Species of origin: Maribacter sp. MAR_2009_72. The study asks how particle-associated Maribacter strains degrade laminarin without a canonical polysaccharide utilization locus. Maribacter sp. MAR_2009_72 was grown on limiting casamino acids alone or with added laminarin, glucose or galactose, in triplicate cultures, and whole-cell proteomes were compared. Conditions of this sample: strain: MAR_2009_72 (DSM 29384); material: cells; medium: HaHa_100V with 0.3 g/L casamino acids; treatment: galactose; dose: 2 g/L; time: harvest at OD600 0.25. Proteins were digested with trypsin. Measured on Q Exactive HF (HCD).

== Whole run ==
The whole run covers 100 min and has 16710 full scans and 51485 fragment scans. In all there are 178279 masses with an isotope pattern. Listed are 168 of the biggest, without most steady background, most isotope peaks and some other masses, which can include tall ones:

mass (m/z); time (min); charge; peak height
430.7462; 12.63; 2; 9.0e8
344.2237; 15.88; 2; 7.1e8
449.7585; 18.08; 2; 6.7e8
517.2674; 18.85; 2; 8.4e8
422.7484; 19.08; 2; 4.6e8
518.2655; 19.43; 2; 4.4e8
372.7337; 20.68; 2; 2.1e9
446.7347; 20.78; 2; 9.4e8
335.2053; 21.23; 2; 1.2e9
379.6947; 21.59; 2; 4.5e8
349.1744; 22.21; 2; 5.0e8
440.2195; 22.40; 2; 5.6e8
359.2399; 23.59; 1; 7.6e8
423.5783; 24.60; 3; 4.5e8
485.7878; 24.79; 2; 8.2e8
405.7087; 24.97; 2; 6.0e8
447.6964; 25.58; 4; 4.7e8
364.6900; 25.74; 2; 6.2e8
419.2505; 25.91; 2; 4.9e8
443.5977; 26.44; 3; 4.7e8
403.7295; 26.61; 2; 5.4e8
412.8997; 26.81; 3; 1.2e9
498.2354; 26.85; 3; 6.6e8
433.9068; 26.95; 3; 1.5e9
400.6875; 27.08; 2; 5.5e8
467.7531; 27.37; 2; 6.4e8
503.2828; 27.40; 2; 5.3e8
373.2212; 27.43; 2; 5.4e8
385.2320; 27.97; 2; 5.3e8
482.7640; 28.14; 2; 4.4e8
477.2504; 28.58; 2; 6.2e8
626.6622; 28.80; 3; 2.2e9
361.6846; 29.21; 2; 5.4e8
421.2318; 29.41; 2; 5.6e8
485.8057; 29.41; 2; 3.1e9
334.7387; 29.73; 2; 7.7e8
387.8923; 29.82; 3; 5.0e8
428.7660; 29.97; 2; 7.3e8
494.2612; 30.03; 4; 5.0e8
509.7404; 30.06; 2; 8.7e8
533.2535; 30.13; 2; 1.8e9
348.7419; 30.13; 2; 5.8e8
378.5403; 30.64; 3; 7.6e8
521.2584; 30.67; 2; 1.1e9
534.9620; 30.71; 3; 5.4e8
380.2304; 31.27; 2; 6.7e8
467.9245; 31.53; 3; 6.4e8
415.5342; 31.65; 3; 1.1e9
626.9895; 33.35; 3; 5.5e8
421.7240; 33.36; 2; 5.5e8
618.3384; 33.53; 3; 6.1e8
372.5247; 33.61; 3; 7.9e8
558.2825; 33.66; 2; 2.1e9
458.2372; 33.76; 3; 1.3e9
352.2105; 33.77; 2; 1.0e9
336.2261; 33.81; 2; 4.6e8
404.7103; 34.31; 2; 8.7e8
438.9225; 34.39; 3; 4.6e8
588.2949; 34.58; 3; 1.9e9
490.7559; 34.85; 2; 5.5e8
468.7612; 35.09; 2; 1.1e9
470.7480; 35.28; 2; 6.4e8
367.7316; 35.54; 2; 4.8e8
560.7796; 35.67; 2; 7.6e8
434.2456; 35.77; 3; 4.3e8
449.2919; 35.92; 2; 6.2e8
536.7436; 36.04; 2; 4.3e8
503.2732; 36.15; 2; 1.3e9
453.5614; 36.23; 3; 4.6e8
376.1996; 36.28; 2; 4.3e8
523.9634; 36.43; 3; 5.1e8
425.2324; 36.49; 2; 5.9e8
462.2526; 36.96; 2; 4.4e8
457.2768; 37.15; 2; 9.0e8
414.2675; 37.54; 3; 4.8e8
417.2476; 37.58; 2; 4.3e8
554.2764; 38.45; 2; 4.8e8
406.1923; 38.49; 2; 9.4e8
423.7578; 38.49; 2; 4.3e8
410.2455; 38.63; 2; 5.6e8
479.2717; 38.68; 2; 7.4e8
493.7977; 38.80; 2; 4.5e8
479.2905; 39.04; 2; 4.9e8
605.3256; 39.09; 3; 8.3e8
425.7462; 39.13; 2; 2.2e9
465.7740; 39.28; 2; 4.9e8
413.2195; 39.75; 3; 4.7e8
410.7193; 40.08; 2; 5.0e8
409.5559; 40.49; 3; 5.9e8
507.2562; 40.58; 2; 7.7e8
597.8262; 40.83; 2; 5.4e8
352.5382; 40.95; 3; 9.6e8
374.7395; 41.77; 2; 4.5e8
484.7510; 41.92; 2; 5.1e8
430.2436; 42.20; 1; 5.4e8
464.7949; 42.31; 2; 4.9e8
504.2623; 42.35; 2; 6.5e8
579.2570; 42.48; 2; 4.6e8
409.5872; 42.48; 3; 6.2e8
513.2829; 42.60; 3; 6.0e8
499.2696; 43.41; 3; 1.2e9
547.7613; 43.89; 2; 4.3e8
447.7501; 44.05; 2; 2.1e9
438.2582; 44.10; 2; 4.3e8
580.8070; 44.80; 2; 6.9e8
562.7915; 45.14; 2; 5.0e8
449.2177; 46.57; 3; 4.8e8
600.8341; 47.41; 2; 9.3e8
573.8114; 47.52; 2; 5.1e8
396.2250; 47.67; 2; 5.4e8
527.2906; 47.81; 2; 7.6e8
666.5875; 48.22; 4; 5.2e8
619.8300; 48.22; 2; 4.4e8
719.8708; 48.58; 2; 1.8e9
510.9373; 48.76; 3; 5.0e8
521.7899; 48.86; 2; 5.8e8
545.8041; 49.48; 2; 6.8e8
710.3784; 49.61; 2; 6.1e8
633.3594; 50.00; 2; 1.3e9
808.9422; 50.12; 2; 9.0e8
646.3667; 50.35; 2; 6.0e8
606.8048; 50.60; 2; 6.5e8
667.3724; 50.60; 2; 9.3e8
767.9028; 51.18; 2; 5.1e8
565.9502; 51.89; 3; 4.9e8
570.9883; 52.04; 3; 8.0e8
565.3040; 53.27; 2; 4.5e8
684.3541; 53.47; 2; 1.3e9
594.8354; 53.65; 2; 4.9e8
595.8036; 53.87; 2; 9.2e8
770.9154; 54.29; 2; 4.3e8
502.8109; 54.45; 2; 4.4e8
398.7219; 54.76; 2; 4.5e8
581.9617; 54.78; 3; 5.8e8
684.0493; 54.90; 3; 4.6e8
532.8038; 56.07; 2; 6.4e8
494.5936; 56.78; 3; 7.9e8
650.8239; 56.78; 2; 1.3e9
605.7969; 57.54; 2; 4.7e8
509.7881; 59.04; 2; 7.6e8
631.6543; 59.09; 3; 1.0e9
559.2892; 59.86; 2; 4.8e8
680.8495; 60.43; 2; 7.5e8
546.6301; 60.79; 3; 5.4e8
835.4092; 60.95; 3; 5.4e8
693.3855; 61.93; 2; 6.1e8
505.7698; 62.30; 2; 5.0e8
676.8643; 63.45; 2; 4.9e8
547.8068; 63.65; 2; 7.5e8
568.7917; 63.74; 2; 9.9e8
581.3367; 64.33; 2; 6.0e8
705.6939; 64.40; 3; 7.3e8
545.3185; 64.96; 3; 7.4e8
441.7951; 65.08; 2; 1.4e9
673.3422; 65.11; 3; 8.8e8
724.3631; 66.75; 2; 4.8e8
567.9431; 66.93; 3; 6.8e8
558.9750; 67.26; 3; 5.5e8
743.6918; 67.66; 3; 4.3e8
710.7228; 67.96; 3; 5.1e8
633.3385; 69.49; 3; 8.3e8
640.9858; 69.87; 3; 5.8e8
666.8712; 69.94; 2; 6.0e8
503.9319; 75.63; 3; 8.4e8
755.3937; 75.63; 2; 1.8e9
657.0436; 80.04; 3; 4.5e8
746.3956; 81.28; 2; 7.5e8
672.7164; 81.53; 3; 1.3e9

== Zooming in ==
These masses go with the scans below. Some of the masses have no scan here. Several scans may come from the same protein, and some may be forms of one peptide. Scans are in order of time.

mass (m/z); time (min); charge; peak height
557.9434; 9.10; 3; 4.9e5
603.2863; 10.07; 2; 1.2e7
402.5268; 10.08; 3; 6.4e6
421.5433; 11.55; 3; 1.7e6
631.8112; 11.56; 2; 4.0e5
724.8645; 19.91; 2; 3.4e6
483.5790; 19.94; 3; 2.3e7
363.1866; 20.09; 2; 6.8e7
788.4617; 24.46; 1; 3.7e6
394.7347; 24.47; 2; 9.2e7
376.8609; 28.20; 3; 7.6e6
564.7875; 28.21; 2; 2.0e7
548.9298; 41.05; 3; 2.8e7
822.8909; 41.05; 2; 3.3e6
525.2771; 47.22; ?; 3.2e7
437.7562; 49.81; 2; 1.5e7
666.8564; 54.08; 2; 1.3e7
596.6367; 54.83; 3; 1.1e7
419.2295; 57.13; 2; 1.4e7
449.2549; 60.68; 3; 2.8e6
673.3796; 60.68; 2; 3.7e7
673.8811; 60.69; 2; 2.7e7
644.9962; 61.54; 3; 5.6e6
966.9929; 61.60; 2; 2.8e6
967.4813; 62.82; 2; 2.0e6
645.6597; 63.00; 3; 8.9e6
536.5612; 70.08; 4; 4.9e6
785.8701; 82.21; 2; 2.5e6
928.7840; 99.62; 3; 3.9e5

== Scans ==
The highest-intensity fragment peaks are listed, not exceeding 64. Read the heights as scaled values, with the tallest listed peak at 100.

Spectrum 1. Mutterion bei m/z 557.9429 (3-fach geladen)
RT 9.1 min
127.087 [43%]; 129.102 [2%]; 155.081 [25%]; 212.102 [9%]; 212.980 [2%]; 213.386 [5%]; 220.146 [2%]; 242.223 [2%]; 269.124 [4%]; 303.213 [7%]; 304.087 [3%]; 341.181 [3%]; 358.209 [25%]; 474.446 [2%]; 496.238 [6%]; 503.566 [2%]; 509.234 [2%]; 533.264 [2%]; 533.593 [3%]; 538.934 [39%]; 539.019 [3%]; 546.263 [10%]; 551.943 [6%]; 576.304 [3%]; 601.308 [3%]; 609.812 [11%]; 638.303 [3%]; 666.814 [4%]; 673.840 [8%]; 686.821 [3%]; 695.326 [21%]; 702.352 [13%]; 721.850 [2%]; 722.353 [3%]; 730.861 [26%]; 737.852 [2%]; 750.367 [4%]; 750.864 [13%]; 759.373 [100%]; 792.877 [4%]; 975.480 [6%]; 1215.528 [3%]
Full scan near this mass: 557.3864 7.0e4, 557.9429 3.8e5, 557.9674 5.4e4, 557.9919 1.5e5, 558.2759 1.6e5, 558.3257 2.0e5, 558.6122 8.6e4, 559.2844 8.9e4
Hits:
  GPGGGQSRPSNTTGDRK (0.99)
Peak labels: 127.087 = a2; 129.102 = y1-H2O; 155.081 = b2; 212.102 = b3; 269.124 = b4; 303.213 = y2; 538.934 = y16+++; 551.943 = prec-H2O+++; 576.304 = y5; 609.812 = y11++; 673.840 = y12++; 702.352 = y13++; 721.850 = y14-H2O++; 722.353 = y14-NH3++; 730.861 = y14++; 750.367 = y15-H2O++; 750.864 = y15-NH3++; 759.373 = y15++; 975.480 = y9

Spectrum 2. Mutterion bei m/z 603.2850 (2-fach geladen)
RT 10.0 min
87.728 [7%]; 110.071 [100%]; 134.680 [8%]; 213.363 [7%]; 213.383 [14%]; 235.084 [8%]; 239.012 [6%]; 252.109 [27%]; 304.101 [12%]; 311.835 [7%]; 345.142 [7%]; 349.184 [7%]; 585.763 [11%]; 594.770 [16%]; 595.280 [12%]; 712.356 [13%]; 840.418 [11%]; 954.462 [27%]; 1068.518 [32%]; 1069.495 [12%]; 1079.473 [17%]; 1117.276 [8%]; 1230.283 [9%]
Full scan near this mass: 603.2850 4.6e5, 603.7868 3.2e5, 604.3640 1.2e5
Hits:
  HNNQTYVSSR (0.99)
Peak labels: 110.071 = imm H; 235.084 = b2-NH3; 252.109 = b2; 349.184 = y3; 594.770 = prec-NH3++; 712.356 = y6; 840.418 = y7; 954.462 = y8; 1068.518 = y9

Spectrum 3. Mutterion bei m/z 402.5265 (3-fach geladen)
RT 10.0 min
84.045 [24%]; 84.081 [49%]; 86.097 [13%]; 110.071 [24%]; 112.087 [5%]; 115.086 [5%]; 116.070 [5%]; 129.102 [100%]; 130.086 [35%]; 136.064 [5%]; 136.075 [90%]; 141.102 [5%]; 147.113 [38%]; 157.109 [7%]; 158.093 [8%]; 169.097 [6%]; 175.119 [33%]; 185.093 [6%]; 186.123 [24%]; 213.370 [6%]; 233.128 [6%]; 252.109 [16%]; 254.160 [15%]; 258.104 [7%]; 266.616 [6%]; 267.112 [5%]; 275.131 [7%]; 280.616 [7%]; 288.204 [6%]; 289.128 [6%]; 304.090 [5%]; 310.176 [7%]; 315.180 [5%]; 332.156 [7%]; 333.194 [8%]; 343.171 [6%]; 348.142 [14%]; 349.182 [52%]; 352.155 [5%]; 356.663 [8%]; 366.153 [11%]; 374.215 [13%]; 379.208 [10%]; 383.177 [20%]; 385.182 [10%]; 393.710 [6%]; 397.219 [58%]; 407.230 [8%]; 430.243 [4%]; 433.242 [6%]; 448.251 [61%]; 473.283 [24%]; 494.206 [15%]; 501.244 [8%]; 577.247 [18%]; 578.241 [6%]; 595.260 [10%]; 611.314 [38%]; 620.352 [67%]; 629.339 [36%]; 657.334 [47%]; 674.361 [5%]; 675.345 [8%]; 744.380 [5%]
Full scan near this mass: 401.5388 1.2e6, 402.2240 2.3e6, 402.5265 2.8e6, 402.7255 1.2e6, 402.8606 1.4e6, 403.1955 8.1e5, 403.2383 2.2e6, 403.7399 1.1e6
Hits:
  HNNQTYVSSR (0.99)
Peak labels: 84.045 = imm Q-NH3; 110.071 = imm H; 112.087 = imm R-NH3; 136.075 = imm Y; 157.109 = y1-H2O; 158.093 = y1-NH3; 175.119 = y1; 252.109 = b2; 289.128 = b5-H2O++; 332.156 = y3-NH3; 348.142 = b3-H2O; 349.182 = y3; 366.153 = b3; 430.243 = y4-H2O; 448.251 = y4; 494.206 = b4; 577.247 = b5-H2O; 595.260 = b5; 611.314 = y5

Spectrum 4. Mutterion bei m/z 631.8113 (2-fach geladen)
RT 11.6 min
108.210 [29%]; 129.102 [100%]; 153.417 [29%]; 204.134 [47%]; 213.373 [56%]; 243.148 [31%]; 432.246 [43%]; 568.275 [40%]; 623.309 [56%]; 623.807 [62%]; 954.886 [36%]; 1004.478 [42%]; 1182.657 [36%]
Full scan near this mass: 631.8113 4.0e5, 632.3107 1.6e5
Hits:
  NKQMNSQLDGK (0.85)
Peak labels: 129.102 = y1-H2O; 204.134 = y2; 243.148 = b2; 432.246 = y4; 623.309 = prec-NH3++; 623.807 = prec-NH3++ isotope

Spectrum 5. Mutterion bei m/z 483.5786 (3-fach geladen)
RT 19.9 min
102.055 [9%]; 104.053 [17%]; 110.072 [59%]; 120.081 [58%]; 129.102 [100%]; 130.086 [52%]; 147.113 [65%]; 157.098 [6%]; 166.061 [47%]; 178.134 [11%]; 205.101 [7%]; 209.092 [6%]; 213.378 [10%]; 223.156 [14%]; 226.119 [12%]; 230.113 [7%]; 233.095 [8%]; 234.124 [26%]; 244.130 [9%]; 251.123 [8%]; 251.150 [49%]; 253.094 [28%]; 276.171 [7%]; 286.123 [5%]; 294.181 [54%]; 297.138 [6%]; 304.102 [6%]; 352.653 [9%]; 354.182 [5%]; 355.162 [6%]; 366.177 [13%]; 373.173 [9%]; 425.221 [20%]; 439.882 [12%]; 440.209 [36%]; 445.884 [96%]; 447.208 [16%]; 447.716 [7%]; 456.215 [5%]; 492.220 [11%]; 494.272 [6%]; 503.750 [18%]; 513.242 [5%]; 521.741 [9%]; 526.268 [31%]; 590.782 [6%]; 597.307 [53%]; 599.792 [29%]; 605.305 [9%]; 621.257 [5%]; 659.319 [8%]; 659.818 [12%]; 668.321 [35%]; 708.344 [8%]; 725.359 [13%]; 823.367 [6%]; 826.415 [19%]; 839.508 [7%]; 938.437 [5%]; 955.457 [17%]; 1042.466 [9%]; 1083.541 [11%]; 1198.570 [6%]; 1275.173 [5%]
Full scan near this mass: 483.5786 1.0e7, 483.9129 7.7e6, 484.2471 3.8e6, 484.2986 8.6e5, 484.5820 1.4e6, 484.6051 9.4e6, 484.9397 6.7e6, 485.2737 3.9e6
Hits:
  IHDKETQATMFK (0.99)
From: Aspartate--tRNA ligase (aspS, A0ABY0UVU8, Maribacter dokdonensis)
Peak labels: 102.055 = imm E; 104.053 = imm M; 110.072 = imm H; 120.081 = imm F; 129.102 = y1-H2O; 130.086 = y1-NH3; 147.113 = y1; 205.101 = int. TM-CO; 223.156 = a2; 230.113 = int. TQ; 233.095 = int. TM; 244.130 = int. DK; 251.150 = b2; 253.094 = int. HD; 276.171 = y2-H2O; 294.181 = y2; 354.182 = y6-H2O++; 355.162 = int. DKE-H2O; 366.177 = b3; 373.173 = int. DKE; 425.221 = y3; 445.884 = y11+++; 494.272 = b4; 503.750 = b9-H2O++; 526.268 = y4; 590.782 = y10-H2O++; 597.307 = y5; 599.792 = y10++; 605.305 = b5-H2O; 659.319 = y11-H2O++; 659.818 = y11-H2O++ isotope; 668.321 = y11++; 708.344 = y6-NH3; 725.359 = y6; 826.415 = y7; 938.437 = y8-NH3; 955.457 = y8; 1083.541 = y9; 1198.570 = y10

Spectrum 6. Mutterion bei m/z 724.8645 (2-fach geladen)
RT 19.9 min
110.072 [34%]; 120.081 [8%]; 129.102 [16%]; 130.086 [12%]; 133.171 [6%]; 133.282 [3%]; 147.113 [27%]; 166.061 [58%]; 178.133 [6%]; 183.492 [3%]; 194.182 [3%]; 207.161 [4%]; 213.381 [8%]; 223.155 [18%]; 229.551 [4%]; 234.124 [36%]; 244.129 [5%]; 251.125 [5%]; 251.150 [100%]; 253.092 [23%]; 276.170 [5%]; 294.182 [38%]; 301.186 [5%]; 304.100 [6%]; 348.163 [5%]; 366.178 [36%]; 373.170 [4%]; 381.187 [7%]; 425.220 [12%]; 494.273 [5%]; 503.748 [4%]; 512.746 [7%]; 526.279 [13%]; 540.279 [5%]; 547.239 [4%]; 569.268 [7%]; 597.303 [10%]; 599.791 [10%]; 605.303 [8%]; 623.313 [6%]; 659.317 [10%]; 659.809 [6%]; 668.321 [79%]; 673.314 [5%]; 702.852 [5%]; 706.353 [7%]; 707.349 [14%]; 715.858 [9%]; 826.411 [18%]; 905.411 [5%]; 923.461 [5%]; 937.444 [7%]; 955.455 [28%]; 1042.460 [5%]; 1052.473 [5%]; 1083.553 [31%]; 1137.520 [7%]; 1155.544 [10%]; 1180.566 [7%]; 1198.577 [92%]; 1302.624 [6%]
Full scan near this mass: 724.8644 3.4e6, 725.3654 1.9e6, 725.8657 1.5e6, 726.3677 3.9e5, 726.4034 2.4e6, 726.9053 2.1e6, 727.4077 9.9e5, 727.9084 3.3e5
Same neutral mass as scan 5, in a different charge state and at about the same time. Recurring here: that scan's y3, y5, y7, y8, y9, y10, y10++ and y11++.
Hits:
  IHDKETQATMFK (0.99)
From: Aspartate--tRNA ligase (aspS, A0ABY0UVU8, Maribacter dokdonensis)
Peak labels: 110.072 = imm H; 120.081 = imm F; 129.102 = y1-H2O; 130.086 = y1-NH3; 147.113 = y1; 223.155 = a2; 244.129 = int. DK; 251.150 = b2; 253.092 = int. HD; 276.170 = y2-H2O; 294.182 = y2; 348.163 = b3-H2O; 366.178 = b3; 373.170 = int. DKE; 381.187 = int. HDK; 425.220 = y3; 494.273 = b4; 503.748 = b9-H2O++; 569.268 = b10-H2O++; 597.303 = y5; 599.791 = y10++; 605.303 = b5-H2O; 623.313 = b5; 659.317 = y11-H2O++; 659.809 = y11-NH3++; 668.321 = y11++; 706.353 = b6-H2O; 715.858 = prec-H2O++; 826.411 = y7; 923.461 = b8; 937.444 = y8-H2O; 955.455 = y8; 1083.553 = y9; 1137.520 = b10-H2O; 1155.544 = b10; 1180.566 = y10-H2O; 1198.577 = y10; 1302.624 = b11

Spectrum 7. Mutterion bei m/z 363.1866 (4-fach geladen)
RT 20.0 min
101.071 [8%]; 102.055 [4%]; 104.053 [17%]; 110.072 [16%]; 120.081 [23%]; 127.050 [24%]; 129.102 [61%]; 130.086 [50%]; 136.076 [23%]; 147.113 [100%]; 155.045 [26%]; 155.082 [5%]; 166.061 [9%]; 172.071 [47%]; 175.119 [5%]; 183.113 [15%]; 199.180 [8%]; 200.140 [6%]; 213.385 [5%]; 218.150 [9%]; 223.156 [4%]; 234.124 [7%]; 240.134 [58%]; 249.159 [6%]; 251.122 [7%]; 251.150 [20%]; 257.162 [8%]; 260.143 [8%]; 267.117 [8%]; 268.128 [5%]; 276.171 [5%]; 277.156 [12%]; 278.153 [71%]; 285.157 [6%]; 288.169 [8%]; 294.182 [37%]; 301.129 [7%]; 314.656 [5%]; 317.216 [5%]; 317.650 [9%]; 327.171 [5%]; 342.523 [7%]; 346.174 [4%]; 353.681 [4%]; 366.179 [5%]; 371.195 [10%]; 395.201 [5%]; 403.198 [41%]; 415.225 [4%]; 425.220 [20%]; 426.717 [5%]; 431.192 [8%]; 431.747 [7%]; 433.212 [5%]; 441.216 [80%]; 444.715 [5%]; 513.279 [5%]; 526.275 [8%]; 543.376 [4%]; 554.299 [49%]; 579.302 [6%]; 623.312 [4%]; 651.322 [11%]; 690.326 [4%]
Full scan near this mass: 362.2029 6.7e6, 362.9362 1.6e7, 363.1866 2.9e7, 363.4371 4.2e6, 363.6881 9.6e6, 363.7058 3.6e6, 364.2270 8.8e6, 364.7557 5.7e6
Hits:
  IHDKETQATMFK picked at isotope +1 (0.99)
From: Aspartate--tRNA ligase (aspS, A0ABY0UVU8, Maribacter dokdonensis)
Peak labels: 101.071 = imm Q; 102.055 = imm E; 104.053 = imm M; 110.072 = imm H; 120.081 = imm F; 129.102 = y1-H2O; 130.086 = y1-NH3; 147.113 = y1; 223.156 = a2; 251.150 = b2; 276.171 = y2-H2O; 277.156 = y2-NH3; 294.182 = y2; 353.681 = b6-H2O++; 366.179 = b3; 425.220 = y3; 426.717 = b7++; 526.275 = y4; 579.302 = y5-H2O; 623.312 = b5

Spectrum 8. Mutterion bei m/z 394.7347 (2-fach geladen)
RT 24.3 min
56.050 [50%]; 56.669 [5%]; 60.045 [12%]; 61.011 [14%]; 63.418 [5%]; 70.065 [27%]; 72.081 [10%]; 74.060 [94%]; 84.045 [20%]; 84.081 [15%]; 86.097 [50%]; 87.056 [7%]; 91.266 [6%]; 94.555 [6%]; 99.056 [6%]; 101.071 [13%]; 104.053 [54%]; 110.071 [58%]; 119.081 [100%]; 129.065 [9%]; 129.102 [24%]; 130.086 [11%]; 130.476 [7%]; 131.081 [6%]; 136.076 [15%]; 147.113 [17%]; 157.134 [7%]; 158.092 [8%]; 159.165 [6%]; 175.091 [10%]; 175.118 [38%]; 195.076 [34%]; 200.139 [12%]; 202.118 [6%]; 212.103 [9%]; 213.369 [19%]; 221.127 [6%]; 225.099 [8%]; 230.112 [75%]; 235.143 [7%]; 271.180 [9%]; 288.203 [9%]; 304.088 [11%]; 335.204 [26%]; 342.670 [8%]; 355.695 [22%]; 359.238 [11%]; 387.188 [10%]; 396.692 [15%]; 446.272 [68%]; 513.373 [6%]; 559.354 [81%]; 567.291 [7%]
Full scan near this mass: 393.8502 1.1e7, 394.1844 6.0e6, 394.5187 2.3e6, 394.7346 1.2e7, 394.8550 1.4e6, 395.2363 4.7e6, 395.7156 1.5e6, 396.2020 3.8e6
Hits:
  TQLSALR (0.99)
From: Aspartate--tRNA ligase (aspS, A0ABY0UVU8, Maribacter dokdonensis)
Peak labels: 60.045 = imm S; 74.060 = a1; 84.045 = imm Q-NH3; 86.097 = imm L/I; 101.071 = imm Q; 158.092 = y1-NH3; 175.118 = y1; 202.118 = a2; 212.103 = b2-H2O; 230.112 = b2; 271.180 = y2-NH3; 288.203 = y2; 335.204 = y6-H2O++; 359.238 = y3; 446.272 = y4; 559.354 = y5

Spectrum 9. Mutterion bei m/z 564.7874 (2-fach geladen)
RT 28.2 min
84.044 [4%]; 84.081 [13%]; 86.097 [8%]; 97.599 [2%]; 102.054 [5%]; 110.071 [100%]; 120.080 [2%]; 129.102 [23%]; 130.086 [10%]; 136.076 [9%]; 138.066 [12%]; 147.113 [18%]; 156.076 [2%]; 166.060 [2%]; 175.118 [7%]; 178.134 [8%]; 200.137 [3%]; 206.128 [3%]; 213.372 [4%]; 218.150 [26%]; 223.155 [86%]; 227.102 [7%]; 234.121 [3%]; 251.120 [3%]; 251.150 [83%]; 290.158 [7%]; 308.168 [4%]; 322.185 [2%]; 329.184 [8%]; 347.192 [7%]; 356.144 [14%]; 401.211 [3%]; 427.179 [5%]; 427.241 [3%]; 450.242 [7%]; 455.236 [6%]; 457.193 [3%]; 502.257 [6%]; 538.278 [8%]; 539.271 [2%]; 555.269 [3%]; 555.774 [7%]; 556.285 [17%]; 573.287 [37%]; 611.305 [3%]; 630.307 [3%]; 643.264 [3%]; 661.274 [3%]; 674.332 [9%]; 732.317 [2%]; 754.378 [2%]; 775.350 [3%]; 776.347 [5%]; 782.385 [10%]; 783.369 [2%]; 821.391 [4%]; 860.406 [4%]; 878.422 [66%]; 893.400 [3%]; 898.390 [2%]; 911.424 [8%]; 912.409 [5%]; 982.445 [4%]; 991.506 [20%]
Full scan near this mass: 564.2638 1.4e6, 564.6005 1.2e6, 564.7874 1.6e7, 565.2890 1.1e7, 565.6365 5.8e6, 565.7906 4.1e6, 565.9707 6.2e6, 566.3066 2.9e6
Hits:
  HLGFTPEEAK (0.99)
From: Aspartate--tRNA ligase (aspS, A0ABY0UVU8, Maribacter dokdonensis)
Peak labels: 84.044 = imm E-H2O; 84.081 = imm K-NH3; 86.097 = imm L/I; 102.054 = imm E; 110.071 = imm H; 120.080 = imm F; 129.102 = y1-H2O; 130.086 = y1-NH3; 147.113 = y1; 200.137 = y2-H2O; 218.150 = y2; 223.155 = a2; 227.102 = int. PE; 251.150 = b2; 290.158 = b3-H2O; 308.168 = b3; 329.184 = y3-H2O; 347.192 = y3; 356.144 = int. PEE; 427.179 = int. PEEA; 427.241 = a4; 455.236 = b4; 457.193 = int. TPEE; 538.278 = b5-H2O; 555.269 = y5-H2O; 555.774 = prec-H2O++; 556.285 = b5; 573.287 = y5; 674.332 = y6; 782.385 = b7; 860.406 = y8-H2O; 878.422 = y8; 911.424 = b8; 991.506 = y9

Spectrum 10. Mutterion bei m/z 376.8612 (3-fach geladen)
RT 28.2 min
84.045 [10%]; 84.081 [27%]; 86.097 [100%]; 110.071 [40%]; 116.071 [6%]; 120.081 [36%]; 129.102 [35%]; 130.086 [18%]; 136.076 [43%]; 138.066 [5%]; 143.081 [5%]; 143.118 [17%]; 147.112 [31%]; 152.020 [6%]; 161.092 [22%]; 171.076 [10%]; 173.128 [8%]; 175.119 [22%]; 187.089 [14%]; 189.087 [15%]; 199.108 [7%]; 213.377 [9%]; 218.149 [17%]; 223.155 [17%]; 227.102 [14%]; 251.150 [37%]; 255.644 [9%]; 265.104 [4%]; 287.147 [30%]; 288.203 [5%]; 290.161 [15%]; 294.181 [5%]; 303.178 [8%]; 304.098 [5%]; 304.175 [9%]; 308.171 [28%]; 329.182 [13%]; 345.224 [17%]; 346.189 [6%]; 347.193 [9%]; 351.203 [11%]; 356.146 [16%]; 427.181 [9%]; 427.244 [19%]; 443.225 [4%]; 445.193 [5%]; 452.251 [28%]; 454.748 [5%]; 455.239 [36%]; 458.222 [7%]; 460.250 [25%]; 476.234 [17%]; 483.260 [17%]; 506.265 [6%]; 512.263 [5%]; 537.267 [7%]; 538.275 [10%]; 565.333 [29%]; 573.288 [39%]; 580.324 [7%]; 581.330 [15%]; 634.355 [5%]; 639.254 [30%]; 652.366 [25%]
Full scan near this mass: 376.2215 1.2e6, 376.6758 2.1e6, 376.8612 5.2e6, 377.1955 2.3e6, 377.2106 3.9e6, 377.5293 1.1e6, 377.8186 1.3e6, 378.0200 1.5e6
Same neutral mass as scan 9, in a different charge state and at about the same time. Recurring here: scan 9's b2, b3, b4, y1, y2, y3 and y5.
Hits:
  HLGFTPEEAK (0.99)
From: Aspartate--tRNA ligase (aspS, A0ABY0UVU8, Maribacter dokdonensis)
Peak labels: 84.045 = imm E-H2O; 84.081 = imm K-NH3; 86.097 = imm L/I; 110.071 = imm H; 120.081 = imm F; 129.102 = y1-H2O; 130.086 = y1-NH3; 147.112 = y1; 199.108 = int. TP; 218.149 = y2; 223.155 = a2; 227.102 = int. PE; 251.150 = b2; 287.147 = y5++; 290.161 = b3-H2O; 308.171 = b3; 329.182 = y3-H2O; 347.193 = y3; 356.146 = int. PEE; 427.181 = int. PEEA; 427.244 = a4; 455.239 = b4; 458.222 = y4-H2O; 476.234 = y4; 538.275 = b5-H2O; 573.288 = y5
Probable second peptide in the scan: TSLTGFK, charge 2, m/z 377.21; its peaks: 189.087 = b2; 294.181 = y2; 351.203 = y3; 452.251 = y4; 565.333 = y5; 652.366 = y6

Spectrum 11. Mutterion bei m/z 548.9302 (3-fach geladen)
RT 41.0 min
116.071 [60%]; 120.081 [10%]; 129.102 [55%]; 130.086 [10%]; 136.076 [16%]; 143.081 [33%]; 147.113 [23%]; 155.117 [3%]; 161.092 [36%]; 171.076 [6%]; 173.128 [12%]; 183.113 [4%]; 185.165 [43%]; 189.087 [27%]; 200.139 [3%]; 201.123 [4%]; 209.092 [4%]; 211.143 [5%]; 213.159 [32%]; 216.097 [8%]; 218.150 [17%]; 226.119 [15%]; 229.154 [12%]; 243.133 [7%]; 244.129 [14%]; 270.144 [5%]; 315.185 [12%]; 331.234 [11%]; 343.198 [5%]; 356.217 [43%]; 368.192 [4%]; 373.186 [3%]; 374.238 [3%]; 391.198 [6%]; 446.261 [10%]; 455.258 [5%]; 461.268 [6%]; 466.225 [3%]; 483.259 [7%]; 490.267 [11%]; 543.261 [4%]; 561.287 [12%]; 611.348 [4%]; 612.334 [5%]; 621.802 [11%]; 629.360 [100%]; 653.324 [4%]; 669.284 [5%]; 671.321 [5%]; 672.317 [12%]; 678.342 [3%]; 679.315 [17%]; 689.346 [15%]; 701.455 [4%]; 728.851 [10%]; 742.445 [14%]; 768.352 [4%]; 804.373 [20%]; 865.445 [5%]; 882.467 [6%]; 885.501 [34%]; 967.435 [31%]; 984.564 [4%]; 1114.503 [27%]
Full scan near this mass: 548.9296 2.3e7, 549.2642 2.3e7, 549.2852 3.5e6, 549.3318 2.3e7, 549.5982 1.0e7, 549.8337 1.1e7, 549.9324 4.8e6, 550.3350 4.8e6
Hits:
  STVDKFYDQDDLAK (0.99)
From: Aspartate--tRNA ligase (aspS, A0ABY0UVU8, Maribacter dokdonensis)
Peak labels: 120.081 = imm F; 129.102 = y1-H2O; 130.086 = y1-NH3; 136.076 = imm Y; 147.113 = y1; 161.092 = a2; 171.076 = b2-H2O; 189.087 = b2; 200.139 = y2-H2O; 201.123 = y2-NH3; 218.150 = y2; 270.144 = b3-H2O; 331.234 = y3; 343.198 = int. VDK; 391.198 = int. DKF; 446.261 = y4; 490.267 = int. VDKF; 561.287 = y5; 621.802 = y10++; 672.317 = y6-NH3; 678.342 = b6; 679.315 = y11++; 689.346 = y6; 728.851 = y12++; 804.373 = y7; 967.435 = y8; 1114.503 = y9

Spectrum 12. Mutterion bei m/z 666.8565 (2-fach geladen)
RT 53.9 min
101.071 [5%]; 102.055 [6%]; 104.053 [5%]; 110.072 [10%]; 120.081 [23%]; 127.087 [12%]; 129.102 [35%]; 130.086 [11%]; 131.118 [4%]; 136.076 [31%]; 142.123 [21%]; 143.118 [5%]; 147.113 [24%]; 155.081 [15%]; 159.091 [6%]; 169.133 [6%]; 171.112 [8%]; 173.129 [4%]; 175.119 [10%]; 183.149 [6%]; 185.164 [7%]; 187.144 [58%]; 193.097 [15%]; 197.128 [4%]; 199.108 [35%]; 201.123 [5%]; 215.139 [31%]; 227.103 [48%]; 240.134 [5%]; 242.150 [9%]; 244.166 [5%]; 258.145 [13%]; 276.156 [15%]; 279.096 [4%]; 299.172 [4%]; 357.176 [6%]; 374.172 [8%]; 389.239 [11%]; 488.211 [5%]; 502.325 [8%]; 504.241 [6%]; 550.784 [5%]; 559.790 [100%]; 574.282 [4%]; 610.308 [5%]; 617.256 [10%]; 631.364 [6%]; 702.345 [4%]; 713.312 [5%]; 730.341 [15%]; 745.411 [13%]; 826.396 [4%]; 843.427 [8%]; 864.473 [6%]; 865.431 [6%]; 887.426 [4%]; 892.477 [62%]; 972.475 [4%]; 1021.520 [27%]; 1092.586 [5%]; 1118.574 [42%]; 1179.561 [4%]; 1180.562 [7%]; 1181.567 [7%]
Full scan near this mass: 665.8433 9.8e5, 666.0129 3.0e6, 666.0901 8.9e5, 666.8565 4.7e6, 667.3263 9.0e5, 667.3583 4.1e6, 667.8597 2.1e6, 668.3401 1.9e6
Hits:
  ITPEFNELIEK (0.99)
Peak labels: 102.055 = imm E; 120.081 = imm F; 129.102 = y1-H2O; 130.086 = y1-NH3; 147.113 = y1; 171.112 = int. TP-CO; 187.144 = a2; 197.128 = b2-H2O; 199.108 = int. TP; 215.139 = b2; 227.103 = int. PE; 258.145 = y2-H2O; 276.156 = y2; 357.176 = int. NEL; 374.172 = int. PEF; 389.239 = y3; 488.211 = int. PEFN; 502.325 = y4; 550.784 = y9-H2O++; 559.790 = y9++; 610.308 = y10++; 617.256 = int. PEFNE; 631.364 = y5; 702.345 = b6; 730.341 = int. PEFNEL; 745.411 = y6; 892.477 = y7; 1021.520 = y8; 1118.574 = y9

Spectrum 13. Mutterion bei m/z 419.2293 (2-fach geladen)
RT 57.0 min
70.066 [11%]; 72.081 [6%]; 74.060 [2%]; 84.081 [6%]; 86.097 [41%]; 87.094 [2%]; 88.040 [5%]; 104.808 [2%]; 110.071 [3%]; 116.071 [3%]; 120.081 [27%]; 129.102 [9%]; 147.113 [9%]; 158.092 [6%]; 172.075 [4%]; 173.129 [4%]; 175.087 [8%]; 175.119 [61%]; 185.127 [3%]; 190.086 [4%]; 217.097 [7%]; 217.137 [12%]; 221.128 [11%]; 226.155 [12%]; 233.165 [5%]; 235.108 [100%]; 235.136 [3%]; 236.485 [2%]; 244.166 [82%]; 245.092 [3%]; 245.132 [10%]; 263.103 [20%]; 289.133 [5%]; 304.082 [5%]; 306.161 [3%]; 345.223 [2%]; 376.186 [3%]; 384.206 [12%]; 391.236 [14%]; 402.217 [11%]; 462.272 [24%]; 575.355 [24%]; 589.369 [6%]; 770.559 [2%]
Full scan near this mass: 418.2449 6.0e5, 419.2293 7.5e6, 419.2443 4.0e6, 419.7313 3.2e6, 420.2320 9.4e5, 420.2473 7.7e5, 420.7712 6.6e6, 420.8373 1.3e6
Hits:
  DFIAFPK (0.99)
From: Aspartate--tRNA ligase (aspS, A0ABY0UVU8, Maribacter dokdonensis)
Peak labels: 70.066 = imm P; 84.081 = imm K-NH3; 86.097 = imm L/I; 88.040 = a1; 120.081 = imm F; 129.102 = y1-H2O; 147.113 = y1; 185.127 = int. IA; 226.155 = y2-H2O; 235.108 = a2; 244.166 = y2; 245.092 = b2-H2O; 263.103 = b2; 376.186 = b3; 391.236 = y3; 462.272 = y4; 575.355 = y5

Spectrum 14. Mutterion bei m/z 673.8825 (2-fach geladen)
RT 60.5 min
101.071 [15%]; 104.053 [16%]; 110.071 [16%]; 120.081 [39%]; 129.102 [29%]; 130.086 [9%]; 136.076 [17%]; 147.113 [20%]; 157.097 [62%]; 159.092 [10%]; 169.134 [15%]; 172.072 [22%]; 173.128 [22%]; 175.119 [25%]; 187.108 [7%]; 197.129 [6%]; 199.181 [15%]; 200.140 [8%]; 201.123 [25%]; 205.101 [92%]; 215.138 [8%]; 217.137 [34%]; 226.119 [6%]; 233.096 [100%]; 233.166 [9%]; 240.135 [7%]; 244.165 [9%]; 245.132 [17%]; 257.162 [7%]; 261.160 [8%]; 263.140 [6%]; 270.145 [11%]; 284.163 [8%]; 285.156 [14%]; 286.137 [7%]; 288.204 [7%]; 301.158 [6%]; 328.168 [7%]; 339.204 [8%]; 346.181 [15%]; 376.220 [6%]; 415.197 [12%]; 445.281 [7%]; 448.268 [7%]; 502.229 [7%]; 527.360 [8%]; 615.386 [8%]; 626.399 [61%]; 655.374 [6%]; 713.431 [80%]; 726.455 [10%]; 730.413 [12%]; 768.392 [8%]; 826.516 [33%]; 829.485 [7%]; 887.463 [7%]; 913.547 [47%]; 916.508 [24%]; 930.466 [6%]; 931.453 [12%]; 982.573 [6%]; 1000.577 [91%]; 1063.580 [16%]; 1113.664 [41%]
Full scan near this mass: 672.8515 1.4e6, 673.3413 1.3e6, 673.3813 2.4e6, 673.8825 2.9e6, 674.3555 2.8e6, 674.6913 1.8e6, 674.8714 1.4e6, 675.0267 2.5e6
Hits:
  TMLSSLSPLQIR picked at isotope +1 (0.99)
Peak labels: 101.071 = imm Q; 104.053 = imm M; 173.128 = int. LS-CO; 175.119 = y1; 201.123 = int. LS; 205.101 = a2; 217.137 = int. ML-CO; 233.096 = b2; 245.132 = int. ML; 288.204 = y2; 328.168 = b3-H2O; 339.204 = int. PLQ; 346.181 = b3; 415.197 = b4-H2O; 448.268 = y8-H2O++; 502.229 = b5-H2O; 626.399 = y5; 713.431 = y6; 826.516 = y7; 913.547 = y8; 982.573 = y9-H2O; 1000.577 = y9; 1113.664 = y10

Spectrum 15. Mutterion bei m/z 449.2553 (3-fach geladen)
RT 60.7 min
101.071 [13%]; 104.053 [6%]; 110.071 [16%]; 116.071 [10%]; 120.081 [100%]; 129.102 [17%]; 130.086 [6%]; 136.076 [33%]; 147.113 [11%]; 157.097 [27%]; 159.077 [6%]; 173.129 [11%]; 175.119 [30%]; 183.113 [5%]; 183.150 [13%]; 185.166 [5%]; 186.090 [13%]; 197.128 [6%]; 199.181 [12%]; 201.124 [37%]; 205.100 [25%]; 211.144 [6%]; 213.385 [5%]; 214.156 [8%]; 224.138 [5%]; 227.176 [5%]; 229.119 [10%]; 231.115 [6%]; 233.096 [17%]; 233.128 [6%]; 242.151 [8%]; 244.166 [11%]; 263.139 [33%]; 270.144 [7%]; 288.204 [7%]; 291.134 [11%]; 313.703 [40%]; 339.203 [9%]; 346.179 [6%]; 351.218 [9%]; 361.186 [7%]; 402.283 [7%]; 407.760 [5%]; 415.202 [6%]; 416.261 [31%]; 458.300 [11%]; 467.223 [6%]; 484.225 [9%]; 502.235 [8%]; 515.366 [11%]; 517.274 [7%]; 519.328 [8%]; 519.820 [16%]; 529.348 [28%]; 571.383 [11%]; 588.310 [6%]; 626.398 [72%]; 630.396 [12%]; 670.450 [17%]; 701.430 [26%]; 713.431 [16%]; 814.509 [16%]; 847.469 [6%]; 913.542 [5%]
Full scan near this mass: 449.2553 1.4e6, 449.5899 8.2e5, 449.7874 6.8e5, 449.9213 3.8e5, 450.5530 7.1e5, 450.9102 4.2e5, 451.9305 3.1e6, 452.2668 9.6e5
Hits:
  TMLSSLSPLQIR (0.99)
Peak labels: 101.071 = imm Q; 104.053 = imm M; 175.119 = y1; 205.100 = a2; 233.096 = b2; 288.204 = y2; 313.703 = y5++; 339.203 = int. PLQ; 346.179 = b3; 415.202 = b4-H2O; 416.261 = y3; 502.235 = b5-H2O; 529.348 = y4; 626.398 = y5; 713.431 = y6; 913.542 = y8

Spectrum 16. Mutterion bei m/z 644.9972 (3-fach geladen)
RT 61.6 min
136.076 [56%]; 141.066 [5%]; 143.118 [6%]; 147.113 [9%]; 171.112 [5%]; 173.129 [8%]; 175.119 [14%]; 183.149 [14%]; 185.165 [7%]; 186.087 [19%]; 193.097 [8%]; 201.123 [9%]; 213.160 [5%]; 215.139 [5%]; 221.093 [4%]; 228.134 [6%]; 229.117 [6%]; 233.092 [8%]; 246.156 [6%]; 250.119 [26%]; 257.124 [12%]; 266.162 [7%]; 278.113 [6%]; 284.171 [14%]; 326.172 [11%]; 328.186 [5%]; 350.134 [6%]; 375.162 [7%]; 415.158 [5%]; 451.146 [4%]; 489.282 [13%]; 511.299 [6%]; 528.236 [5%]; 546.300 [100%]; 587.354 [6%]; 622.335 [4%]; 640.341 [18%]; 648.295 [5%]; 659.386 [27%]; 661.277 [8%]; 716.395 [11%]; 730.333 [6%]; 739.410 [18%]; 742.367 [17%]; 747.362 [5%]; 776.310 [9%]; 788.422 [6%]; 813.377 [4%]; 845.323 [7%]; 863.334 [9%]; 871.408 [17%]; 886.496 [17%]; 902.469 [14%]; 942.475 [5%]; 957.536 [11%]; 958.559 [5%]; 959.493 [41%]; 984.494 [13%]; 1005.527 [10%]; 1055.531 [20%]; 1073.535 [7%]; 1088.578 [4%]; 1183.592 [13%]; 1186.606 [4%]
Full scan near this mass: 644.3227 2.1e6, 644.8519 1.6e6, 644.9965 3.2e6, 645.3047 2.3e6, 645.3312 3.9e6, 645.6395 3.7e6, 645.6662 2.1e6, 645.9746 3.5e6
Hits:
  ANAYDLVLNGNEIGGGSIR (0.99)
From: Aspartate--tRNA ligase (aspS, A0ABY0UVU8, Maribacter dokdonensis)
Peak labels: 136.076 = imm Y; 143.118 = int. IG-CO; 171.112 = int. IG; 173.129 = int. SI-CO; 175.119 = y1; 185.165 = int. LV-CO; 186.087 = b2; 201.123 = int. SI; 213.160 = int. LV; 228.134 = int. LN; 229.117 = int. DL; 257.124 = b3; 328.186 = int. DLV; 350.134 = int. AYD; 415.158 = int. NGNE; 489.282 = y5; 546.300 = y6; 648.295 = b6; 659.386 = y7; 730.333 = b7-NH3; 747.362 = b7; 788.422 = y8; 902.469 = y9; 942.475 = y10-NH3; 959.493 = y10; 1055.531 = y11-H2O; 1073.535 = y11; 1186.606 = y12

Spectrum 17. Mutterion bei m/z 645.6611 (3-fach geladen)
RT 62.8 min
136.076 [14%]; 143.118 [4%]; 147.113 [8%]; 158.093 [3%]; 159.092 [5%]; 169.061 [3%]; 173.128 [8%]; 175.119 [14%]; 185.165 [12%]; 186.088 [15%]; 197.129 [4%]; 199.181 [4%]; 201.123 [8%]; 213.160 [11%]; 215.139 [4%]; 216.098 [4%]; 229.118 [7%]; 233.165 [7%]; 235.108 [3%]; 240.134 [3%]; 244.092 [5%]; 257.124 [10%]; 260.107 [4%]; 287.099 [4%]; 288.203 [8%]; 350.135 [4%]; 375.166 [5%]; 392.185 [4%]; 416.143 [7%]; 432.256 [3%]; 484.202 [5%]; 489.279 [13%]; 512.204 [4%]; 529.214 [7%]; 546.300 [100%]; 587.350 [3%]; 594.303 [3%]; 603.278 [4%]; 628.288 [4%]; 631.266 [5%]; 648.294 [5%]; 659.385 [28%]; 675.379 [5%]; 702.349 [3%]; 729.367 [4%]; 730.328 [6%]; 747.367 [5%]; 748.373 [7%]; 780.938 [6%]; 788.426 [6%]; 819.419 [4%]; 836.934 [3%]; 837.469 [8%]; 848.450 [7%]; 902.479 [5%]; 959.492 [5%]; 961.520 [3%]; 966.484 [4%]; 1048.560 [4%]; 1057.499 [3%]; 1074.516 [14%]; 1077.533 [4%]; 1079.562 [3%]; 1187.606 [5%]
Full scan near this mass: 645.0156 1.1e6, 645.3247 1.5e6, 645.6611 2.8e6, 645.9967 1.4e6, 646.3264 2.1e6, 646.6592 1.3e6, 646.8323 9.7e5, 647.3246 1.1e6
Hits:
  ANAYDLVLN[Deamidated]GNEIGGGSIR picked at isotope +1 (0.90)
From: Aspartate--tRNA ligase (aspS, A0ABY0UVU8, Maribacter dokdonensis)
Peak labels: 136.076 = imm Y; 158.093 = a2; 169.061 = b2-NH3; 173.128 = int. SI-CO; 175.119 = y1; 185.165 = int. LV-CO; 186.088 = b2; 201.123 = int. SI; 213.160 = int. LV; 216.098 = int. NE-CO; 229.118 = int. DL; 235.108 = int. AY; 244.092 = int. NE; 257.124 = b3; 287.099 = int. N[Deamidated]GN; 288.203 = y2; 350.135 = int. AYD; 416.143 = int. N[Deamidated]GNE; 432.256 = y4; 489.279 = y5; 546.300 = y6; 594.303 = y12++; 631.266 = b6-NH3; 648.294 = b6; 659.385 = y7; 747.367 = b7; 748.373 = b7 isotope; 788.426 = y8; 959.492 = y10; 1057.499 = y11-NH3; 1074.516 = y11; 1187.606 = y12

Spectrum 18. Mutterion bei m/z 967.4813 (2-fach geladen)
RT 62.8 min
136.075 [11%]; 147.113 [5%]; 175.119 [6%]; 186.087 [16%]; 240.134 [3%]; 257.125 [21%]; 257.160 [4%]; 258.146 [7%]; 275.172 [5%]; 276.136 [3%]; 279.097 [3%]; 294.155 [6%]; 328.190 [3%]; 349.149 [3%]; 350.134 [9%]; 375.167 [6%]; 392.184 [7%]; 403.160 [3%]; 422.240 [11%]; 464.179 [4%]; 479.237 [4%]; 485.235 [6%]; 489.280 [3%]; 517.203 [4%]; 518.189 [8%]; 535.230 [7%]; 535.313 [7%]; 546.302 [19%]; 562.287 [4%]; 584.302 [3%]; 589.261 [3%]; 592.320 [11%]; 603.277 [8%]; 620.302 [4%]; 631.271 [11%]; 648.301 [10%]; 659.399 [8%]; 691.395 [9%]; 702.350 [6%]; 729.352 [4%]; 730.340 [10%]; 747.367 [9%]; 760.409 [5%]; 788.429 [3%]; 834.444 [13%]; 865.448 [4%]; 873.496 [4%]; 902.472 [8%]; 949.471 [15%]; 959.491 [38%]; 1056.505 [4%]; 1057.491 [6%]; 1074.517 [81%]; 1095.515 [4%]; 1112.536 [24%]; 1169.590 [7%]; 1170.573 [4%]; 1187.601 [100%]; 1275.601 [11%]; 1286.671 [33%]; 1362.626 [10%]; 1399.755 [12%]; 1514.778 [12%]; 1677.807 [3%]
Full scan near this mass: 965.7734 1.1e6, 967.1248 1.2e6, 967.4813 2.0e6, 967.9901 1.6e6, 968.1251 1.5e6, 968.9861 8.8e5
Relative to scan 16, the neutral mass is about 0.98 Da heavier. Shared peaks include that scan's b6, b7, y1, y5, y6, y8, y9 and y10. Moved by the same mass: that scan's y11 to 1074.517, y12 to 1187.601.
Hits:
  ANAYDLVLN[Deamidated]GNEIGGGSIR (0.99)
From: Aspartate--tRNA ligase (aspS, A0ABY0UVU8, Maribacter dokdonensis)
Peak labels: 136.075 = imm Y; 175.119 = y1; 186.087 = b2; 240.134 = int. GSI-H2O; 257.125 = b3; 258.146 = int. GSI; 279.097 = int. YD; 328.190 = int. DLV; 349.149 = int. NAY; 350.134 = int. AYD; 392.184 = int. YDL; 403.160 = b4-NH3; 464.179 = int. NAYD; 489.280 = y5; 517.203 = b5-H2O; 518.189 = b5-NH3; 546.302 = y6; 620.302 = a6; 631.271 = b6-NH3; 648.301 = b6; 729.352 = b7-H2O; 730.340 = b7-NH3; 747.367 = b7; 788.429 = y8; 902.472 = y9; 959.491 = y10; 1056.505 = y11-H2O; 1057.491 = y11-NH3; 1074.517 = y11; 1169.590 = y12-H2O; 1170.573 = y12-NH3; 1187.601 = y12; 1286.671 = y13; 1399.755 = y14; 1514.778 = y15

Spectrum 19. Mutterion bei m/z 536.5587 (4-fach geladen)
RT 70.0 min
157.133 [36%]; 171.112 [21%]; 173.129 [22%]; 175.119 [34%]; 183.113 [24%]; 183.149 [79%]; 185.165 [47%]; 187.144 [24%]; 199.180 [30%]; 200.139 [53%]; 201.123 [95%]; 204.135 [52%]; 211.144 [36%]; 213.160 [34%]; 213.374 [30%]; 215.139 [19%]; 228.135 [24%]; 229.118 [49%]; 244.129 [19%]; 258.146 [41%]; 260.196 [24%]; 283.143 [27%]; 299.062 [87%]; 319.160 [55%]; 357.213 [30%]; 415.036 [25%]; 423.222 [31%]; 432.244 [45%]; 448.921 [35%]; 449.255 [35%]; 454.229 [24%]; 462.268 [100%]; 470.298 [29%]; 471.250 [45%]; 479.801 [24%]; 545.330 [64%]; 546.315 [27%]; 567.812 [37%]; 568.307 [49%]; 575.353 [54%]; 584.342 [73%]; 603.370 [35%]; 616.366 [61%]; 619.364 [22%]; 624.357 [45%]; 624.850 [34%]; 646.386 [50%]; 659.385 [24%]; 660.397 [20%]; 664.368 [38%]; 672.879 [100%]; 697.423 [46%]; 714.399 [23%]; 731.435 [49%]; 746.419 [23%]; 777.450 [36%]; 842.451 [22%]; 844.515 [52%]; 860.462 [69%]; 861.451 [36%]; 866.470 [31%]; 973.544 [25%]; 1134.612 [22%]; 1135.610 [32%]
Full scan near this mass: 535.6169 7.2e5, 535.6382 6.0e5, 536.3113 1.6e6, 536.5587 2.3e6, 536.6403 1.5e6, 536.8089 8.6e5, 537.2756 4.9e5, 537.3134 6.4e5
Hits:
  NIKDILTPLNDKIQLFEK picked at isotope +1 (0.99)
Peak labels: 200.139 = a2; 228.135 = b2; 258.146 = y2-H2O; 357.213 = int. IKD; 423.222 = y3; 448.921 = y11+++; 449.255 = y11+++ isotope; 454.229 = b4-NH3; 470.298 = int. IKDI; 471.250 = b4; 567.812 = y9++; 568.307 = int. PLNDK; 584.342 = b5; 624.357 = y10++; 664.368 = y5; 672.879 = y11++; 697.423 = b6; 714.399 = y12-H2O++; 777.450 = y6; 1134.612 = y9; 1135.610 = y9 isotope

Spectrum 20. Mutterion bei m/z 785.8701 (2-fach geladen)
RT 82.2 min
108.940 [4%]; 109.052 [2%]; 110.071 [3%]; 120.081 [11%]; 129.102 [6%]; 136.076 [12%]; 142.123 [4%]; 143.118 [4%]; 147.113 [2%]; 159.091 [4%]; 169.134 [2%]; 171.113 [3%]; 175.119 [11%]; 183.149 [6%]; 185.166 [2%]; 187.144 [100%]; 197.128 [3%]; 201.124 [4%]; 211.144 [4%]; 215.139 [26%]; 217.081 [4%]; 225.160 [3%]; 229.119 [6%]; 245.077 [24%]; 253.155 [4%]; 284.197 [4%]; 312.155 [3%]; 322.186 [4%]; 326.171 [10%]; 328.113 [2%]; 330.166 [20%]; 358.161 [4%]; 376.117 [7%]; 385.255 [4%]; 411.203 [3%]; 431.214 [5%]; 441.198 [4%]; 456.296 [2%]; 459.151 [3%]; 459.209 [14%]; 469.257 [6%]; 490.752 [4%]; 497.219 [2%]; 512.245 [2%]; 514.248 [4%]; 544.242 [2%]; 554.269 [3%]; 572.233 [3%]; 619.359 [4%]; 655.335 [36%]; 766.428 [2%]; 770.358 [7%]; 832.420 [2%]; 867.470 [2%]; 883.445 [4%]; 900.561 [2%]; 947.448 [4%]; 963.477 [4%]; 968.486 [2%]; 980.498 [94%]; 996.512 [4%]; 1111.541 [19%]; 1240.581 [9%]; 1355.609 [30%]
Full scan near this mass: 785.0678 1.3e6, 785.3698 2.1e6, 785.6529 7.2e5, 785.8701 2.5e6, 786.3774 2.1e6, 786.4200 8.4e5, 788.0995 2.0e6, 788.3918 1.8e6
Hits:
  TIDEMPLDWFFR picked at isotope +1 (0.99)
Peak labels: 120.081 = imm F; 159.091 = imm W; 175.119 = y1; 183.149 = int. PL-CO; 187.144 = a2; 197.128 = b2-H2O; 201.124 = int. ID-CO; 211.144 = int. PL; 215.139 = b2; 217.081 = int. DE-CO; 229.119 = int. ID; 245.077 = int. DE; 312.155 = b3-H2O; 322.186 = y2; 326.171 = int. PLD; 330.166 = b3; 358.161 = int. IDE; 376.117 = int. DEM; 431.214 = a4; 441.198 = b4-H2O; 459.209 = b4; 469.257 = y3; 490.752 = y7++; 572.233 = b5-H2O; 655.335 = y4; 770.358 = y5; 883.445 = y6; 963.477 = y7-NH3; 980.498 = y7; 1111.541 = y8; 1240.581 = y9; 1355.609 = y10

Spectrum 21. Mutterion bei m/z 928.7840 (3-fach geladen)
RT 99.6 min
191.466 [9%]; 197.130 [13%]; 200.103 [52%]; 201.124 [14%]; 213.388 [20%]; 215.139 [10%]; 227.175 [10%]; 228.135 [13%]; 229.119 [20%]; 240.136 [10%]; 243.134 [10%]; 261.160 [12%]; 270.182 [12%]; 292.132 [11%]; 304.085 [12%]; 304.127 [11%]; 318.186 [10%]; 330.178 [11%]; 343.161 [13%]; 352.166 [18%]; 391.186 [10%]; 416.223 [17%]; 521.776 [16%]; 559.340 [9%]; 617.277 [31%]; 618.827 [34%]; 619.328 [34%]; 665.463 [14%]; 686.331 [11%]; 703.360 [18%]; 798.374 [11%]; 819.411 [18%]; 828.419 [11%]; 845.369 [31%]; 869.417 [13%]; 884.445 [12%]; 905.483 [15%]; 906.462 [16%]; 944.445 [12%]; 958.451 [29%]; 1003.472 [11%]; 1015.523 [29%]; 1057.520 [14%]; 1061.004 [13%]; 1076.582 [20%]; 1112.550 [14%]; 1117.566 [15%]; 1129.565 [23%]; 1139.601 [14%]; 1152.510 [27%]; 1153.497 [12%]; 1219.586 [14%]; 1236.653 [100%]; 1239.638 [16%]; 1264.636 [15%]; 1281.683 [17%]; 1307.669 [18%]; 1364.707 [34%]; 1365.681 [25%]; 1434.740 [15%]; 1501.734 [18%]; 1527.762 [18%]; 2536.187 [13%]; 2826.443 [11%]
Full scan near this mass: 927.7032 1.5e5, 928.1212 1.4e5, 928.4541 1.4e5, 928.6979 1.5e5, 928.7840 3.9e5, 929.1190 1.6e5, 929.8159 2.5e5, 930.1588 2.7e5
Hits:
  AQFGFLMDAFQYGAPPHGGLAFGLDR picked at isotope +1 (0.55)
  AQFGFLMDAFQYGAPPHGGIAFGLDR picked at isotope +1 (0.25)
  AQFGFLMDAFQ[Deamidated]YGAPPHGGLAFGLDR (0.10)
From: Aspartate--tRNA ligase (aspS, A0ABY0UVU8, Maribacter dokdonensis)
Peak labels, taking the likeliest candidate: 200.103 = b2; 228.135 = int. GGL; 292.132 = int. YGA; 352.166 = int. FGF; 416.223 = y8-NH3++; 521.776 = y10++; 618.827 = y12++; 619.328 = y12++ isotope; 819.411 = y16-H2O++; 828.419 = y16++; 905.483 = y9; 1139.601 = y11; 1236.653 = y12; 1364.707 = y14; 1527.762 = y15

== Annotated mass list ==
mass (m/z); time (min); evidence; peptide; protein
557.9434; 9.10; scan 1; GPGGGQSRPSNTTGDRK; -
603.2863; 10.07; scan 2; HNNQTYVSSR; -
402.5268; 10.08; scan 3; HNNQTYVSSR; -
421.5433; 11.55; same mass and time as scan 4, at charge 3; NKQMNSQLDGK; -
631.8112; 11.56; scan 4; NKQMNSQLDGK; -
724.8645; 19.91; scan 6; IHDKETQATMFK; aspS
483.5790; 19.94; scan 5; IHDKETQATMFK; aspS
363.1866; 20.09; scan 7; IHDKETQATMFK picked at isotope +1; aspS
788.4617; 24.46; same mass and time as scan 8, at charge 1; TQLSALR; aspS
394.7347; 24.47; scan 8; TQLSALR; aspS
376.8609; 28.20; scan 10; HLGFTPEEAK; aspS
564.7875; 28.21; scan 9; HLGFTPEEAK; aspS
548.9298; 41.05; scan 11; STVDKFYDQDDLAK; aspS
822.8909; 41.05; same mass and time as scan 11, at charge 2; STVDKFYDQDDLAK; aspS
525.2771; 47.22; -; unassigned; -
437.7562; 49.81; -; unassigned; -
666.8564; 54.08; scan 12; ITPEFNELIEK; -
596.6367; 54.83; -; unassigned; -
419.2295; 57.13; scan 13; DFIAFPK; aspS
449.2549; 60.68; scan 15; TMLSSLSPLQIR; -
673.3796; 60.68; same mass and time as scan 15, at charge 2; TMLSSLSPLQIR; -
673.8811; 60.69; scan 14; TMLSSLSPLQIR picked at isotope +1; -
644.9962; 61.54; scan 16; ANAYDLVLNGNEIGGGSIR; aspS
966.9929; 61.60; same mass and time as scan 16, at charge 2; ANAYDLVLNGNEIGGGSIR; aspS
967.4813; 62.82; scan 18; ANAYDLVLN[Deamidated]GNEIGGGSIR; aspS
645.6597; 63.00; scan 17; ANAYDLVLN[Deamidated]GNEIGGGSIR picked at isotope +1; aspS
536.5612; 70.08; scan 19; NIKDILTPLNDKIQLFEK picked at isotope +1; -
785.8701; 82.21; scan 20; TIDEMPLDWFFR picked at isotope +1; -
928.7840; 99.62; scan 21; AQFGFLMDAFQYGAPPHGGLAFGLDR picked at isotope +1 (I or L uncertain); aspS

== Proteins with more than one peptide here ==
- Scans 5, 6, 7, 8, 9, 10, 11, 13, 16, 17, 18 and 21: 7 peptides of Aspartate--tRNA ligase (aspS, A0ABY0UVU8, Maribacter dokdonensis). These scans cover residues 362-375, 400-406, 468-534 and 547-553 of its 584 residues.